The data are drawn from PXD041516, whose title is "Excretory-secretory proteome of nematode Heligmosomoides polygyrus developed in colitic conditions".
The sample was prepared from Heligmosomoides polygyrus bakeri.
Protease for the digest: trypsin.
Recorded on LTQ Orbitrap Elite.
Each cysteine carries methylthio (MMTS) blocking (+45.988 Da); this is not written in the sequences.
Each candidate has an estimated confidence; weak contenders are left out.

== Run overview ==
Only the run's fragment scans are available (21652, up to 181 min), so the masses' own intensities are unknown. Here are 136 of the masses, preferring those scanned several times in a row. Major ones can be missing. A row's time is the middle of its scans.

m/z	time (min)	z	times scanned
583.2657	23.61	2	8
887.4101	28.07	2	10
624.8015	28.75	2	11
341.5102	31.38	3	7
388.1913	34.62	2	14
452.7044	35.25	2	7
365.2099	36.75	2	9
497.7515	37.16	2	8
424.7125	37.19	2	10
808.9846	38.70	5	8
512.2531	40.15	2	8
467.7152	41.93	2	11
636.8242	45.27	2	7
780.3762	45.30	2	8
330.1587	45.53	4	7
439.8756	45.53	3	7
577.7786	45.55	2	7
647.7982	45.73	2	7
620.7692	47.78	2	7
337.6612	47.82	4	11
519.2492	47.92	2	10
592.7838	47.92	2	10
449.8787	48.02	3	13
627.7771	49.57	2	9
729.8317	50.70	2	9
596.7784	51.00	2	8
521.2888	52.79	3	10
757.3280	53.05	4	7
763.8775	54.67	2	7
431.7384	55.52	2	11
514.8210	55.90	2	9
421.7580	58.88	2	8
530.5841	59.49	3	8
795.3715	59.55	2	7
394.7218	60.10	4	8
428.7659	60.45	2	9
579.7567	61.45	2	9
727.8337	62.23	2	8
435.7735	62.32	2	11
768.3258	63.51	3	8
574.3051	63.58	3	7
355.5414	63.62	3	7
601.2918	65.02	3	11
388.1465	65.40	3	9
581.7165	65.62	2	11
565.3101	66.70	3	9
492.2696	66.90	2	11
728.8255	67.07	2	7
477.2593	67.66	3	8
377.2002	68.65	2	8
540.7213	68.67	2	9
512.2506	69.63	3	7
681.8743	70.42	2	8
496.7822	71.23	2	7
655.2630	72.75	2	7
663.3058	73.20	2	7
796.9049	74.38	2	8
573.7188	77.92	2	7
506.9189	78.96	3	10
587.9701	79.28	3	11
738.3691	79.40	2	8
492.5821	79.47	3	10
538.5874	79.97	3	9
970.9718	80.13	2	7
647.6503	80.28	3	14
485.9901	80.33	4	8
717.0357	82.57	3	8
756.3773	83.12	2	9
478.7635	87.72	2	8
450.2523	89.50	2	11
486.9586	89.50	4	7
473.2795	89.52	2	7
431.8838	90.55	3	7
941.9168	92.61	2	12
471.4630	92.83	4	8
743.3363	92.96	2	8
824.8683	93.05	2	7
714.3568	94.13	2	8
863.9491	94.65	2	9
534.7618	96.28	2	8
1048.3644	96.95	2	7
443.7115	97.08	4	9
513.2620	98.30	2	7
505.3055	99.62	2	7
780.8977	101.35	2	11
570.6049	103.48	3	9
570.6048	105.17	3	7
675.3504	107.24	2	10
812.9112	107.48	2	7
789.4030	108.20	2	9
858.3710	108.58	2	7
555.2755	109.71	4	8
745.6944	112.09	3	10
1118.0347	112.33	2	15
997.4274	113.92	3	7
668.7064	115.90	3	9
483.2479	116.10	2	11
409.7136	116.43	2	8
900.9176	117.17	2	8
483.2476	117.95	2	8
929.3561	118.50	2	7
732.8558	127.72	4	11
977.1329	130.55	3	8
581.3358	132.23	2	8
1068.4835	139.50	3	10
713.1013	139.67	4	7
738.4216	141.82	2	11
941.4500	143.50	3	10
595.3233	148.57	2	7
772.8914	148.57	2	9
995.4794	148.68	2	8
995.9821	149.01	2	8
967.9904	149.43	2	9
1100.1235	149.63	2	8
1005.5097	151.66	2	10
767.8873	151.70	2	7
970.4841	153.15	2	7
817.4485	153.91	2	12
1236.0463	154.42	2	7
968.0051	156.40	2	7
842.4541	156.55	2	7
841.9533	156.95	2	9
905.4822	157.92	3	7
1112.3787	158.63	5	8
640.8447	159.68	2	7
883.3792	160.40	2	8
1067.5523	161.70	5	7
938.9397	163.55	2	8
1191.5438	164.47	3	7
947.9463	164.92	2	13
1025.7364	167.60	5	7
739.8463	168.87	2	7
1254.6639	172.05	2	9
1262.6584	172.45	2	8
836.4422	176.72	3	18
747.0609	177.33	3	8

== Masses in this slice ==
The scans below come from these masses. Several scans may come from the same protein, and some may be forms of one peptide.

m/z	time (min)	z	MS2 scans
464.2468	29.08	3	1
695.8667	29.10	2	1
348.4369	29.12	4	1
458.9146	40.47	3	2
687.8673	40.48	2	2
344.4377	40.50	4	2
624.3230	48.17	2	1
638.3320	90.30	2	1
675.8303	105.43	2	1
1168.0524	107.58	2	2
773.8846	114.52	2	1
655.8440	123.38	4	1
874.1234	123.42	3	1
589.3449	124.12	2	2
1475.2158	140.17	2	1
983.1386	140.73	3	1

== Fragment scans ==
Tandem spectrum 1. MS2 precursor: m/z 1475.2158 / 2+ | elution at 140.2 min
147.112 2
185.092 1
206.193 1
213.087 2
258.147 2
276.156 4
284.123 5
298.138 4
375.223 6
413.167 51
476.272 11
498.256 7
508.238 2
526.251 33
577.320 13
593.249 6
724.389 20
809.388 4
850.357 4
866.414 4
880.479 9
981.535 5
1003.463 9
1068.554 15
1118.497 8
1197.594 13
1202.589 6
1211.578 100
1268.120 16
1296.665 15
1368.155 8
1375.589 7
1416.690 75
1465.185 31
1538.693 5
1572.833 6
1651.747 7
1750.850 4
Peak identities:
147.112,y1
185.092,a2
213.087,b2
258.147,y2-H2O
276.156,y2
284.123,b3
298.138,int(PAE)
375.223,y3
413.167,b4
476.272,y4
498.256,a5
508.238,b5-H2O
526.251,b5
577.320,y5
593.249,int(PWGHD)
724.389,y6
809.388,b7
866.414,b8
880.479,y8
981.535,y9
1003.463,b9
1068.554,y10
1118.497,b10
1197.594,y11
1202.589,y22-H2O^2
1211.578,y22^2
1268.120,y23^2
1296.665,y12
1368.155,y25^2
1375.589,b13
1416.690,y26^2
1465.185,precursor-H2O^2
1572.833,y14
1651.747,b15
Proposed sequence: DPAEIPWGHDGAEYIVESTGVFTTVEK as its M+2 isotope, 90%

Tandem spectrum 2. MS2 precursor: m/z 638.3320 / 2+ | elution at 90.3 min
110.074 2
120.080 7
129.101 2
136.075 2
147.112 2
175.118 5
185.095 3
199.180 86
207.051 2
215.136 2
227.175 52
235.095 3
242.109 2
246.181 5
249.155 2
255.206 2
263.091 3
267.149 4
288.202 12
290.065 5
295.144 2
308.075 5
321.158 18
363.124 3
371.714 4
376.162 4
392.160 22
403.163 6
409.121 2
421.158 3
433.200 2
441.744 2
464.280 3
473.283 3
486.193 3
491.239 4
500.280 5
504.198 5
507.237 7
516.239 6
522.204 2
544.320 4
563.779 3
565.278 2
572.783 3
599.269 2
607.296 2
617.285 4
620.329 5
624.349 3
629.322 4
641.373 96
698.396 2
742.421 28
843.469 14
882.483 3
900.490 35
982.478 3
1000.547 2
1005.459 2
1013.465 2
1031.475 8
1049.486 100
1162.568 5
Peak identities:
175.118,y1
199.180,a2
227.175,b2
235.095,int(LC-CO)
263.091,int(LC)
288.202,y2
290.065,int(CGT-H2O)
308.075,int(CGT)
371.714,y7^2
409.121,int(CGTT)
421.158,int(LCGT)
441.744,y9-H2O^2
473.283,y4
544.320,y5
572.783,y11-H2O^2
624.349,y6-NH3
629.322,precursor-H2O^2
641.373,y6
742.421,y7
843.469,y8
882.483,y9-H2O
900.490,y9
1031.475,y10-H2O
1049.486,y10
1162.568,y11
Proposed sequence: LLCGTTPAANIR, 99%

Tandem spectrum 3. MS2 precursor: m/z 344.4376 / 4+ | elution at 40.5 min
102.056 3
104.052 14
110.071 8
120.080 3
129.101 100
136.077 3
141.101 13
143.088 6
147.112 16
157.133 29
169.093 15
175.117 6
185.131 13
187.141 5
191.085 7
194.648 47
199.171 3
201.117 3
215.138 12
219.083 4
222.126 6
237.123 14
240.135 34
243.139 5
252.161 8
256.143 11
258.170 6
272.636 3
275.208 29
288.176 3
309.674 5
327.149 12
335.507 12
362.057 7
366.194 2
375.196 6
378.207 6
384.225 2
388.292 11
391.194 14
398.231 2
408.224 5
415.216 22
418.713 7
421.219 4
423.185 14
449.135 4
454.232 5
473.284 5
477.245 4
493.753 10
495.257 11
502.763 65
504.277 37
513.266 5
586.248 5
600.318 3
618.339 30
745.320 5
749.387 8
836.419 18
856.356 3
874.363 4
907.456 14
Peak identities:
102.056,immonium E
104.052,immonium M
129.101,y1-H2O
147.112,y1
194.648,y3^2
215.138,a2
252.161,y4^2
275.208,y2
309.674,y5^2
335.507,y9^3
366.194,y6-H2O^2
375.196,y6^2
378.207,y10^3
384.225,int(KPAS)
388.292,y3
418.713,y7^2
421.219,y11^3
449.135,int(SMDD)
454.232,y8^2
493.753,y9-H2O^2
502.763,y9^2
618.339,y5
749.387,y6
836.419,y7
907.456,y8
Proposed sequence: LEKPASMDDIKK, 99%

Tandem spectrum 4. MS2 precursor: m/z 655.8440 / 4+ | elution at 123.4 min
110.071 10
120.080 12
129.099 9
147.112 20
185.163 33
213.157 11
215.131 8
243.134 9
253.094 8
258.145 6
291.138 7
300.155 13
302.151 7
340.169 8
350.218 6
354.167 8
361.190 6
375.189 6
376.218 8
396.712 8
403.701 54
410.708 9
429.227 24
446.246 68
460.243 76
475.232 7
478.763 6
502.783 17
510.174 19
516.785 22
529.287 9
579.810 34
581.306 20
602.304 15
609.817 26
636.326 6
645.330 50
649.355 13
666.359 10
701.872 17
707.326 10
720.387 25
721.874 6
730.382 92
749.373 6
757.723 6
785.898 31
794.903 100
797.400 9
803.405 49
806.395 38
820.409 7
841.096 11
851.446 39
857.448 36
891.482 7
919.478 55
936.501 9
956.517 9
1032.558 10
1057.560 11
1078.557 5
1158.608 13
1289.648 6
Peak identities:
110.071,immonium H
120.080,immonium F
147.112,y1
185.163,a2
213.157,b2
243.134,int(IE)
253.094,int(HD)
258.145,y2-NH3
300.155,int(IEG)
302.151,int(GLM)
350.218,b3
375.189,b6^2
376.218,y3
403.701,b7^2
429.227,y8^2
460.243,b8^2
478.763,y9^2
516.785,b9^2
529.287,y10^2
579.810,y11^2
581.306,b10^2
602.304,b5
609.817,b11^2
636.326,y12-H2O^2
645.330,y12^2
649.355,y6
666.359,b12^2
701.872,y13^2
720.387,y7
721.874,y14-NH3^2
730.382,y14^2
749.373,b6
757.723,y21^3
785.898,y15-H2O^2
794.903,y15^2
803.405,y22^3
806.395,b7
841.096,y23^3
851.446,y16^2
857.448,y8
891.482,a8
919.478,b8
936.501,y18^2
956.517,y9
1032.558,b9
1057.560,y10
1078.557,y20^2
1158.608,y11
1289.648,y12
Proposed sequence: VIHDHFGIIEGLMTTVHATTATQK, 99%

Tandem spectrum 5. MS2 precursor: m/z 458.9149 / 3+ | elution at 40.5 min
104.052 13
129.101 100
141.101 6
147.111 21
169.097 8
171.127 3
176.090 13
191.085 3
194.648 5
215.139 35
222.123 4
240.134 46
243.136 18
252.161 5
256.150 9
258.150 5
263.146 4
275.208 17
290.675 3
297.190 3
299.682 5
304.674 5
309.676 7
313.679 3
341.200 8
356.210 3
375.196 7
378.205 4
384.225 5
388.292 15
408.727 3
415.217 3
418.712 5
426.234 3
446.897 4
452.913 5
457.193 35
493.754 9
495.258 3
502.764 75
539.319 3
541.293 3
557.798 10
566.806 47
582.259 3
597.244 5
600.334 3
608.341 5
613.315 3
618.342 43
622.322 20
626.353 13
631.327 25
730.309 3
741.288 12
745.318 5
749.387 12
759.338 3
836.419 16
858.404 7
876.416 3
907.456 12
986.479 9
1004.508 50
The same neutral mass as scan 3, at another charge and at about the same time. The peaks in common include that scan's y5, y5^2, y6, y6^2, y7, y7^2, y8 and y10^3.
Peak identities:
104.052,immonium M
129.101,y1-H2O
141.101,int(PA-CO)
147.111,y1
169.097,int(PA)
194.648,y3^2
215.139,a2
243.136,b2
252.161,y4^2
275.208,y2
297.190,int(KPA)
304.674,b6-H2O^2
309.676,y5^2
313.679,b6^2
375.196,y6^2
378.205,y10^3
384.225,int(KPAS)
388.292,y3
418.712,y7^2
426.234,int(EKPA)
452.913,precursor-H2O^3
493.754,y9-H2O^2
539.319,b5
557.798,y10-H2O^2
566.806,y10^2
600.334,y5-H2O
608.341,b6-H2O
618.342,y5
622.322,y11-H2O^2
626.353,b6
631.327,y11^2
749.387,y6
836.419,y7
907.456,y8
1004.508,y9
Proposed sequence: LEKPASMDDIKK, 99%

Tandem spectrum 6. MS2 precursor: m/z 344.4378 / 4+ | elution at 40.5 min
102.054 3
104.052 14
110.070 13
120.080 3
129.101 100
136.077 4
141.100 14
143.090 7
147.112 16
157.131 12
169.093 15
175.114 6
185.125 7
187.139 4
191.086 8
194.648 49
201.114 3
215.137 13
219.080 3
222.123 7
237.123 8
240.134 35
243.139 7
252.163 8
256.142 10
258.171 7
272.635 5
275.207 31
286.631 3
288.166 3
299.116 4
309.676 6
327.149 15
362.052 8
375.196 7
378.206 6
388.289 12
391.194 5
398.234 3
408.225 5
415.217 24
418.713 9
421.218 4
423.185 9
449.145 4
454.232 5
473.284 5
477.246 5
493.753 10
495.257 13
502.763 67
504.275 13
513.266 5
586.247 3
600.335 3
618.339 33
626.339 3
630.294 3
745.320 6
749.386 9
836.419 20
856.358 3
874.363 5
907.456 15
Same neutral mass as scan 5, in a different charge state and at about the same time. Shared peaks include that scan's y5, y5^2, y6, y6^2, y7, y7^2, y8 and y10^3.
Peak identities:
102.054,immonium E
104.052,immonium M
129.101,y1-H2O
147.112,y1
191.086,int(SM-CO)
194.648,y3^2
215.137,a2
219.080,int(SM)
252.163,y4^2
275.207,y2
309.676,y5^2
375.196,y6^2
378.206,y10^3
388.289,y3
418.713,y7^2
421.218,y11^3
454.232,y8^2
493.753,y9-H2O^2
502.763,y9^2
600.335,y5-H2O
618.339,y5
749.386,y6
836.419,y7
907.456,y8
Proposed sequence: LEKPASMDDIKK, 99%

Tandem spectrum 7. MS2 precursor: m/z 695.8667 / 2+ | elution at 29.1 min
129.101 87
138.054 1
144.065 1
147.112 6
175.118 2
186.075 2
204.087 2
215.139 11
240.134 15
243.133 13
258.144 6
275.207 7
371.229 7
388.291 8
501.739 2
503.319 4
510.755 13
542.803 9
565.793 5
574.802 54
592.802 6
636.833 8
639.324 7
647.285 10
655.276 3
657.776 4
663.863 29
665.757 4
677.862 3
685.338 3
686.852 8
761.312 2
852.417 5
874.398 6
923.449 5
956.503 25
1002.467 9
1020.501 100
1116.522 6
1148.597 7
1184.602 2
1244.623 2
Compared with scan 5, this peptide measures about 16.00 Da heavier. Recurring here: that scan's b2, y1, y2 and y3. Shifted by that mass, divided by the ion's charge: that scan's y7 to 852.417, y8 to 923.449, y9 to 1020.501, y10^2 to 574.802, y11^2 to 639.324.
Peak identities:
129.101,y1-H2O
147.112,y1
215.139,a2
240.134,int(EK-H2O)
243.133,b2
258.144,int(EK)
275.207,y2
371.229,b3
388.291,y3
503.319,y4
510.755,y9^2
542.803,y10-CH4SO^2
565.793,y10-H2O^2
574.802,y10^2
639.324,y11^2
663.863,precursor-CH4SO^2
852.417,y7
923.449,y8
956.503,y9-CH4SO
1020.501,y9
1116.522,b10
1148.597,y10
1244.623,b11
Proposed sequence: LEKPASM(+15.99)DDIKK, 99%

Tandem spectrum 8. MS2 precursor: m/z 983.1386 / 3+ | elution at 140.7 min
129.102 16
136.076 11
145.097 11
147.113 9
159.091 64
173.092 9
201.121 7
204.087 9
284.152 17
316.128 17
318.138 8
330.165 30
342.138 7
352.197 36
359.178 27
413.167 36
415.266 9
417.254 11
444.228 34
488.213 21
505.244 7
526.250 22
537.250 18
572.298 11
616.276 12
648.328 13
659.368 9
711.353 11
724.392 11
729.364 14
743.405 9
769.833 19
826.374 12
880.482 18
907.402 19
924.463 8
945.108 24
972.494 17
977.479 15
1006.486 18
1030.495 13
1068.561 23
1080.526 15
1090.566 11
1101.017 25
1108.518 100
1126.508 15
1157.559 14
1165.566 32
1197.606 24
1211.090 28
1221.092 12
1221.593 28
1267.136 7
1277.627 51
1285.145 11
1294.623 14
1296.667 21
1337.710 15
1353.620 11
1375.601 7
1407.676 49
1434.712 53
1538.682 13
Peak identities:
129.102,y1-H2O
136.076,immonium Y
147.113,y1
159.091,immonium W
330.165,int(TVE)
413.167,b4
526.250,b5
724.392,y6
769.833,b14^2
826.374,b15^2
880.482,y8
977.479,precursor-NH3^3
1068.561,y10
1197.606,y11
1296.667,y12
1375.601,b13
1407.676,y26-H2O^2
1538.682,b14
Proposed sequence: DPAEIPWGHDGAEYIVESTGVFTTVEK, 90%

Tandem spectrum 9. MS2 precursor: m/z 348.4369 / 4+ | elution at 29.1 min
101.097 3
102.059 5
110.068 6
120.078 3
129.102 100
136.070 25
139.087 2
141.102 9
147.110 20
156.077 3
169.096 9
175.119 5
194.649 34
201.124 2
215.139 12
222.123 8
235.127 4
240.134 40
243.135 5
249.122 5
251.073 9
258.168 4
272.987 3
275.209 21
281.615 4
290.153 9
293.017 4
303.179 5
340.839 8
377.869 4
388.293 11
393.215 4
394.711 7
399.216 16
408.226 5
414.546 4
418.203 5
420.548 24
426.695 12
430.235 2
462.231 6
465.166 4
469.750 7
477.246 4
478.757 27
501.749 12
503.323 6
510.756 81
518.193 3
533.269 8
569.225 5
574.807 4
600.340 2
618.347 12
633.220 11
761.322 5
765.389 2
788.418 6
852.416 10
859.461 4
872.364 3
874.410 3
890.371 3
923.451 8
The same neutral mass as scan 7, in a different charge state and at about the same time. The peaks in common include that scan's b2, y2, y3, y4, y7, y8, y9^2 and y10^2.
Peak identities:
129.102,y1-H2O
194.649,y3^2
215.139,a2
243.135,b2
275.209,y2
340.839,y9^3
388.293,y3
418.203,y7-NH3^2
462.231,y8^2
478.757,y9-CH4SO^2
501.749,y9-H2O^2
503.323,y4
510.756,y9^2
518.193,int(PASM(+15.99)D)
574.807,y10^2
600.340,y5-H2O
618.347,y5
633.220,int(PASM(+15.99)DD)
765.389,y6
788.418,y7-CH4SO
852.416,y7
923.451,y8
Proposed sequence: LEKPASM(+15.99)DDIKK, 99%

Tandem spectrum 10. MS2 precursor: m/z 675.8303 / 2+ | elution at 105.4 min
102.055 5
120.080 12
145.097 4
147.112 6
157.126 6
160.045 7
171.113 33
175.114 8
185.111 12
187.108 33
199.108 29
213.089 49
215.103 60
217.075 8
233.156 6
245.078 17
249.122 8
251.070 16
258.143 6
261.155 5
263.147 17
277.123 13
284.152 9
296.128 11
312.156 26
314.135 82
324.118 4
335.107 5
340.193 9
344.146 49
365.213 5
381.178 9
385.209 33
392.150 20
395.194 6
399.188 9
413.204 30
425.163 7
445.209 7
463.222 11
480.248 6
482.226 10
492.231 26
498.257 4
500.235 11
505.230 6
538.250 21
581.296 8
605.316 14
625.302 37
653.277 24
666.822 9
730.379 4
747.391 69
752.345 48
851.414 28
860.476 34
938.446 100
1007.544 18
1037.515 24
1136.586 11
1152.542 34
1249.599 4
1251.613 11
Peak identities:
171.113,a2
187.108,int(VS)
199.108,b2
213.089,int(PD)
215.103,int(DV)
296.128,b3-H2O
312.156,int(PDV)
314.135,b3
324.118,y2
385.209,a4
395.194,b4-H2O
399.188,int(PDVS)
413.204,b4
425.163,y3
482.226,b5-H2O
498.257,int(PDVSV)
500.235,b5
538.250,y4
581.296,b6-H2O
625.302,y11^2
653.277,y5
666.822,precursor-H2O^2
752.345,y6
851.414,y7
938.446,y8
1037.515,y9
1152.542,y10
1249.599,y11
Proposed sequence: TPDVSVVDLTCR, 90%

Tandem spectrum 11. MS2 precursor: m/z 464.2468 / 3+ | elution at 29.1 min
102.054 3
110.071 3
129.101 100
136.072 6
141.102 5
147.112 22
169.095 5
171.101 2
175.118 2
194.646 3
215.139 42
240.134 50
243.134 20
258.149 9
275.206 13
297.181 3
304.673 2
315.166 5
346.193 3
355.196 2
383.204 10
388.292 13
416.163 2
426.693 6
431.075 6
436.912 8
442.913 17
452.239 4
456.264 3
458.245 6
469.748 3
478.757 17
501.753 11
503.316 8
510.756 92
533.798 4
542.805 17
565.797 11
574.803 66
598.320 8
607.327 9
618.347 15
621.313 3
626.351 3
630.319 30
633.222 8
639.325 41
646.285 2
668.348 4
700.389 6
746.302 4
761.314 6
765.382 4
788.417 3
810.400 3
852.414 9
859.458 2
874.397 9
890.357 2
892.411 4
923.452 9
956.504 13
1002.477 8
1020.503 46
The same neutral mass as scan 9, in a different charge state and at about the same time. The peaks in common include scan 9's y3, y4, y5, y6, y7, y8, y9^2 and y10^2.
Peak identities:
102.054,immonium E
129.101,y1-H2O
147.112,y1
215.139,a2
243.134,b2
275.206,y2
304.673,b6-H2O^2
355.196,int(EKP)
388.292,y3
442.913,precursor-CH4SO^3
458.245,precursor-H2O^3
478.757,y9-CH4SO^2
501.753,y9-H2O^2
503.316,y4
510.756,y9^2
542.805,y10-CH4SO^2
565.797,y10-H2O^2
574.803,y10^2
607.327,y11-CH4SO^2
618.347,y5
626.351,b6
630.319,y11-H2O^2
633.222,int(PASM(+15.99)DD)
639.325,y11^2
765.382,y6
788.417,y7-CH4SO
852.414,y7
859.458,y8-CH4SO
923.452,y8
956.504,y9-CH4SO
1020.503,y9
Proposed sequence: LEKPASM(+15.99)DDIKK, 99%

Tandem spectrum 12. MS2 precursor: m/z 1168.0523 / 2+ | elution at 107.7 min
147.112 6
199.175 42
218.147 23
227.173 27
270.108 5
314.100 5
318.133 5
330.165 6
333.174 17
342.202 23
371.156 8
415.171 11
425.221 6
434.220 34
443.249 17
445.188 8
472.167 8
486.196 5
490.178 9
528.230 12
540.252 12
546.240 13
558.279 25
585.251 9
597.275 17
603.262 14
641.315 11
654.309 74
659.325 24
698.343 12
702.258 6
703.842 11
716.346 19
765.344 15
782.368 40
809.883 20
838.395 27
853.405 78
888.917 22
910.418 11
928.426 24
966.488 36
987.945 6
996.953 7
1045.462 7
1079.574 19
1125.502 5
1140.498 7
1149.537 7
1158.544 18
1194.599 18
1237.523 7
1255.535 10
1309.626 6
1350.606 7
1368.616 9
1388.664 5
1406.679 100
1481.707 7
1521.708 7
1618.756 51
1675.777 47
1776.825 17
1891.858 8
Peak identities:
147.112,y1
218.147,y2
227.173,b2
270.108,int(GPD)
330.165,int(IDT)
333.174,y3
342.202,b3
371.156,int(DTGP)
434.220,y4
443.249,b4
558.279,b5
641.315,b6-H2O
654.309,y6
659.325,b6
703.842,y13^2
716.346,b7
765.344,y7-NH3
782.368,y7
809.883,y15^2
838.395,y16^2
853.405,y8
888.917,y17^2
910.418,b9-H2O
928.426,b9
966.488,y9
987.945,y19-H2O^2
996.953,y19^2
1045.462,y20-H2O^2
1079.574,y10
1140.498,b11
1158.544,precursor-H2O^2
1194.599,y11
1237.523,b12-H2O
1255.535,b12
1309.626,y12
1350.606,b13-H2O
1368.616,b13
1388.664,y13-H2O
1406.679,y13
1481.707,b14
1521.708,y14
1618.756,y15
1675.777,y16
1776.825,y17
1891.858,y18
Proposed sequence: LIDTDTGPDPDDLLAQGYTDAK as its M+1 isotope, 99%

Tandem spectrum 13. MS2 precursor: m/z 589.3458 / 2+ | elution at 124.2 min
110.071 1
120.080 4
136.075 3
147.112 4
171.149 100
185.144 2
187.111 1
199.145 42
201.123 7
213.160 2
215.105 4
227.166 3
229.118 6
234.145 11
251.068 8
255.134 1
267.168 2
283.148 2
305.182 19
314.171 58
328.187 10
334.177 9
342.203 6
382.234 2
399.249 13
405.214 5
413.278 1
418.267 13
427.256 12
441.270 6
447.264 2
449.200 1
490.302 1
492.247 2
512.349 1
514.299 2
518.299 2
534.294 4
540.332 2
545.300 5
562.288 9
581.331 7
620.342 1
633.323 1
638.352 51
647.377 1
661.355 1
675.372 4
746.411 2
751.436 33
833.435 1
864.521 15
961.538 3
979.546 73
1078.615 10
Peak identities:
136.075,immonium Y
147.112,y1
171.149,a2
199.145,b2
201.123,int(DL-CO)
229.118,int(DL)
234.145,y2
305.182,y3
314.171,b3
328.187,int(VDL)
334.177,int(LGY)
342.203,int(DLL)
405.214,int(GYIA)
418.267,y4
427.256,b4
441.270,int(VDLL)
447.264,int(LLGY)
581.331,y5
620.342,y6-H2O
638.352,y6
751.436,y7
864.521,y8
961.538,y9-H2O
979.546,y9
1078.615,y10
Proposed sequence: VVDLLGYIASK, 99%

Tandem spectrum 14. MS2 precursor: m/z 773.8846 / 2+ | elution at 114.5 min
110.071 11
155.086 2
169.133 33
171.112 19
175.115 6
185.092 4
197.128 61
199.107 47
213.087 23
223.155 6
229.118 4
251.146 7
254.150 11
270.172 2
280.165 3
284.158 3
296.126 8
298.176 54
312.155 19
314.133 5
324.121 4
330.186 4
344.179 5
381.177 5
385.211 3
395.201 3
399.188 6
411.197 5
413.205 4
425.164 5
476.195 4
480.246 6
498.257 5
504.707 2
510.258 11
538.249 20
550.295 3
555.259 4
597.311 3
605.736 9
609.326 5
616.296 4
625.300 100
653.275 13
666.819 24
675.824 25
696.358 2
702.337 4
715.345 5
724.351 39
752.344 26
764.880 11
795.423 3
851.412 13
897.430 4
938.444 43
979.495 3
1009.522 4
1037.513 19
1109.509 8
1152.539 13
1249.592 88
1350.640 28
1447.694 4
Compared with scan 10, this peptide measures about 196.11 Da heavier. Shared peaks include that scan's y5, y6, y7, y8, y9, y10, y11 and y11^2. Shifted by that mass: that scan's b4 to 609.326 (b6 here), b5 to 696.358 (b7 here).
Peak identities:
169.133,a2
171.112,int(PT-CO)
185.092,int(PD-CO)
197.128,b2
199.107,int(PT)
213.087,int(PD)
229.118,int(DL)
280.165,b3-H2O
296.126,int(TPD-H2O)
298.176,b3
312.155,int(PDV)
314.133,int(TPD)
399.188,int(PDVS)
413.205,int(TPDV)
425.164,y3
498.257,int(PDVSV)
510.258,b5
538.249,y4
609.326,b6
616.296,y11-H2O^2
625.300,y11^2
653.275,y5
666.819,y12-H2O^2
675.824,y12^2
696.358,b7
715.345,y13-H2O^2
724.351,y13^2
752.344,y6
764.880,precursor-H2O^2
795.423,b8
851.412,y7
938.444,y8
1009.522,b10
1037.513,y9
1152.539,y10
1249.592,y11
1350.640,y12
1447.694,y13
Proposed sequence: VPTPDVSVVDLTCR, 99%

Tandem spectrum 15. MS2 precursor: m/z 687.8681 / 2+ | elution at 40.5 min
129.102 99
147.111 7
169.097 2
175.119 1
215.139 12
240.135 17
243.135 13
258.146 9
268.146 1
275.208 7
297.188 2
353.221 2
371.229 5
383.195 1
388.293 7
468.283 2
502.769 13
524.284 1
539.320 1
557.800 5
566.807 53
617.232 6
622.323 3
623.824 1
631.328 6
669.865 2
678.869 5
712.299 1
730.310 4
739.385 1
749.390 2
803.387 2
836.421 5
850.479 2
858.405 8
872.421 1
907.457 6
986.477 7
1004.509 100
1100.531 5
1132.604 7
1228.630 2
Same neutral mass as scan 3, at another charge and at about the same time. Recurring here: scan 3's y1, y2, y3, y6, y7 and y8.
Peak identities:
129.102,y1-H2O
147.111,y1
169.097,int(PA)
215.139,a2
240.135,int(EK-H2O)
243.135,b2
258.146,int(EK)
275.208,y2
353.221,b3-H2O
371.229,b3
388.293,y3
468.283,b4
539.320,b5
557.800,y10-H2O^2
566.807,y10^2
622.323,y11-H2O^2
631.328,y11^2
678.869,precursor-H2O^2
739.385,b7-H2O
749.390,y6
836.421,y7
872.421,b8
907.457,y8
1004.509,y9
1100.531,b10
1132.604,y10
1228.630,b11
Proposed sequence: LEKPASMDDIKK, 99%

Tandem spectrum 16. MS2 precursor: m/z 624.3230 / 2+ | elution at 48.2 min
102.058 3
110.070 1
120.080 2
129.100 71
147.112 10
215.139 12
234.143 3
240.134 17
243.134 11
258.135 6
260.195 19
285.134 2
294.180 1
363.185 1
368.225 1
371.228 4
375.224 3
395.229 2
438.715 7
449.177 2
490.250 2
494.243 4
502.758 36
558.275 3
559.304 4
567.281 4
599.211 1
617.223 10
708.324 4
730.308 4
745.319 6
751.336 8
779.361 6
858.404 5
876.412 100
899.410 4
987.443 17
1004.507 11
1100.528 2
Peak identities:
147.112,y1
215.139,a2
243.134,b2
260.195,y2
371.228,b3
375.224,y3
490.250,y4
494.243,y9-NH3^2
502.758,y9^2
558.275,y10-H2O^2
567.281,y10^2
617.223,int(PASMDD)
708.324,y6
779.361,y7
858.404,y8-H2O
876.412,y8
987.443,b9
1004.507,y9
1100.528,b10
Proposed sequence: LEKPASMDDIK as its M+1 isotope, 99%

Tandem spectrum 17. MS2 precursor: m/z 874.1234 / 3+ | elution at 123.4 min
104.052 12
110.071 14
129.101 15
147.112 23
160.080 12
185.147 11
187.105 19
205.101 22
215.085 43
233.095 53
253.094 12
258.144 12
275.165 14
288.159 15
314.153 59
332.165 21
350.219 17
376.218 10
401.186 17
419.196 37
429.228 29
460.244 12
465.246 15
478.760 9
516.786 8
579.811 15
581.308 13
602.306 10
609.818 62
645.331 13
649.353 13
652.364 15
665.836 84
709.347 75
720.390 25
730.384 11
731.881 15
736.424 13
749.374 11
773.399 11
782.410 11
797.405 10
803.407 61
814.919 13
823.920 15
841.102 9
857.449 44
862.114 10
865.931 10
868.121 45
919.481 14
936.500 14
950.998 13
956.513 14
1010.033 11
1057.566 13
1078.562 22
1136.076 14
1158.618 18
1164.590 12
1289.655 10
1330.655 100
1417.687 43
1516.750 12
Same neutral mass as scan 4, at another charge and at about the same time. The peaks in common include scan 4's y11^2, y12, y12^2, y14^2, y18^2, y20^2, y22^3 and y23^3.
Peak identities:
104.052,immonium M
110.071,immonium H
129.101,y1-H2O
147.112,y1
205.101,int(MT-CO)
215.085,int(MT-H2O)
233.095,int(MT)
253.094,int(HD)
258.144,y2-NH3
350.219,b3
376.218,y3
429.228,y8^2
460.244,b8^2
465.246,b4
478.760,y9^2
516.786,b9^2
579.811,y11^2
581.308,b10^2
602.306,b5
609.818,b11^2
645.331,y12^2
649.353,y6
720.390,y7
730.384,y14^2
731.881,b13^2
749.374,b6
773.399,b14-H2O^2
782.410,b14^2
803.407,y22^3
823.920,b15-H2O^2
841.102,y23^3
857.449,y8
868.121,precursor-H2O^3
919.481,b8
936.500,y18^2
950.998,b17^2
956.513,y9
1010.033,y19^2
1057.566,y10
1078.562,y20^2
1136.076,y21^2
1158.618,y11
1164.590,b22-H2O^2
1289.655,y12
Proposed sequence: VIHDHFGIIEGLMTTVHATTATQK, 99%

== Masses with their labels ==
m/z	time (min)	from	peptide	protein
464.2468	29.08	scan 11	LEKPASM(+15.99)DDIKK	Glyceraldehyde-3-phosphate dehydrogenase (A0A3P7XJP6)
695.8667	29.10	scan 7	LEKPASM(+15.99)DDIKK	Glyceraldehyde-3-phosphate dehydrogenase (A0A3P7XJP6)
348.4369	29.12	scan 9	LEKPASM(+15.99)DDIKK	Glyceraldehyde-3-phosphate dehydrogenase (A0A3P7XJP6)
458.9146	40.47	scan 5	LEKPASMDDIKK	Glyceraldehyde-3-phosphate dehydrogenase (A0A3P7XJP6)
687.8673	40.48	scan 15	LEKPASMDDIKK	Glyceraldehyde-3-phosphate dehydrogenase (A0A3P7XJP6)
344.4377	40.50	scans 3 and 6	LEKPASMDDIKK	Glyceraldehyde-3-phosphate dehydrogenase (A0A3P7XJP6)
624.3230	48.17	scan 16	LEKPASMDDIK as its M+1 isotope	Glyceraldehyde-3-phosphate dehydrogenase (A0A3P7XJP6)
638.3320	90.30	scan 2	LLCGTTPAANIR	Transthyretin-like family protein (A0A183G4U9)
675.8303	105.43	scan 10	TPDVSVVDLTCR	Glyceraldehyde-3-phosphate dehydrogenase (A0A3P7XJP6)
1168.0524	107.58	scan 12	LIDTDTGPDPDDLLAQGYTDAK as its M+1 isotope	Transthyretin-like family protein (A0A183G4U9)
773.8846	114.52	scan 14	VPTPDVSVVDLTCR	Glyceraldehyde-3-phosphate dehydrogenase (A0A3P7XJP6)
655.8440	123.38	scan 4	VIHDHFGIIEGLMTTVHATTATQK	Glyceraldehyde-3-phosphate dehydrogenase (A0A3P7XJP6)
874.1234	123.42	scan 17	VIHDHFGIIEGLMTTVHATTATQK	Glyceraldehyde-3-phosphate dehydrogenase (A0A3P7XJP6)
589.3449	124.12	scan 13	VVDLLGYIASK	Glyceraldehyde-3-phosphate dehydrogenase (A0A3P7XJP6)
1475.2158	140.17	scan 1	DPAEIPWGHDGAEYIVESTGVFTTVEK as its M+2 isotope	Glyceraldehyde-3-phosphate dehydrogenase (A0A3P7XJP6)
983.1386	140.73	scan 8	DPAEIPWGHDGAEYIVESTGVFTTVEK	Glyceraldehyde-3-phosphate dehydrogenase (A0A3P7XJP6)

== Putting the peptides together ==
- Scans 1, 3, 4, 5, 6, 7, 8, 9, 10, 11, 13, 14, 15, 16 and 17: 7 peptides of Glyceraldehyde-3-phosphate dehydrogenase (HPBE_LOCUS4042, A0A3P7XJP6). These scans cover residues 86-112, 169-192, 241-266 and 330-340 of its 341 residues.
- Scans 2 and 12: 2 peptides of Transthyretin-like family protein (HPBE_LOCUS16577, A0A183G4U9). These scans cover residues 28-39 and 42-63 of its 145 residues.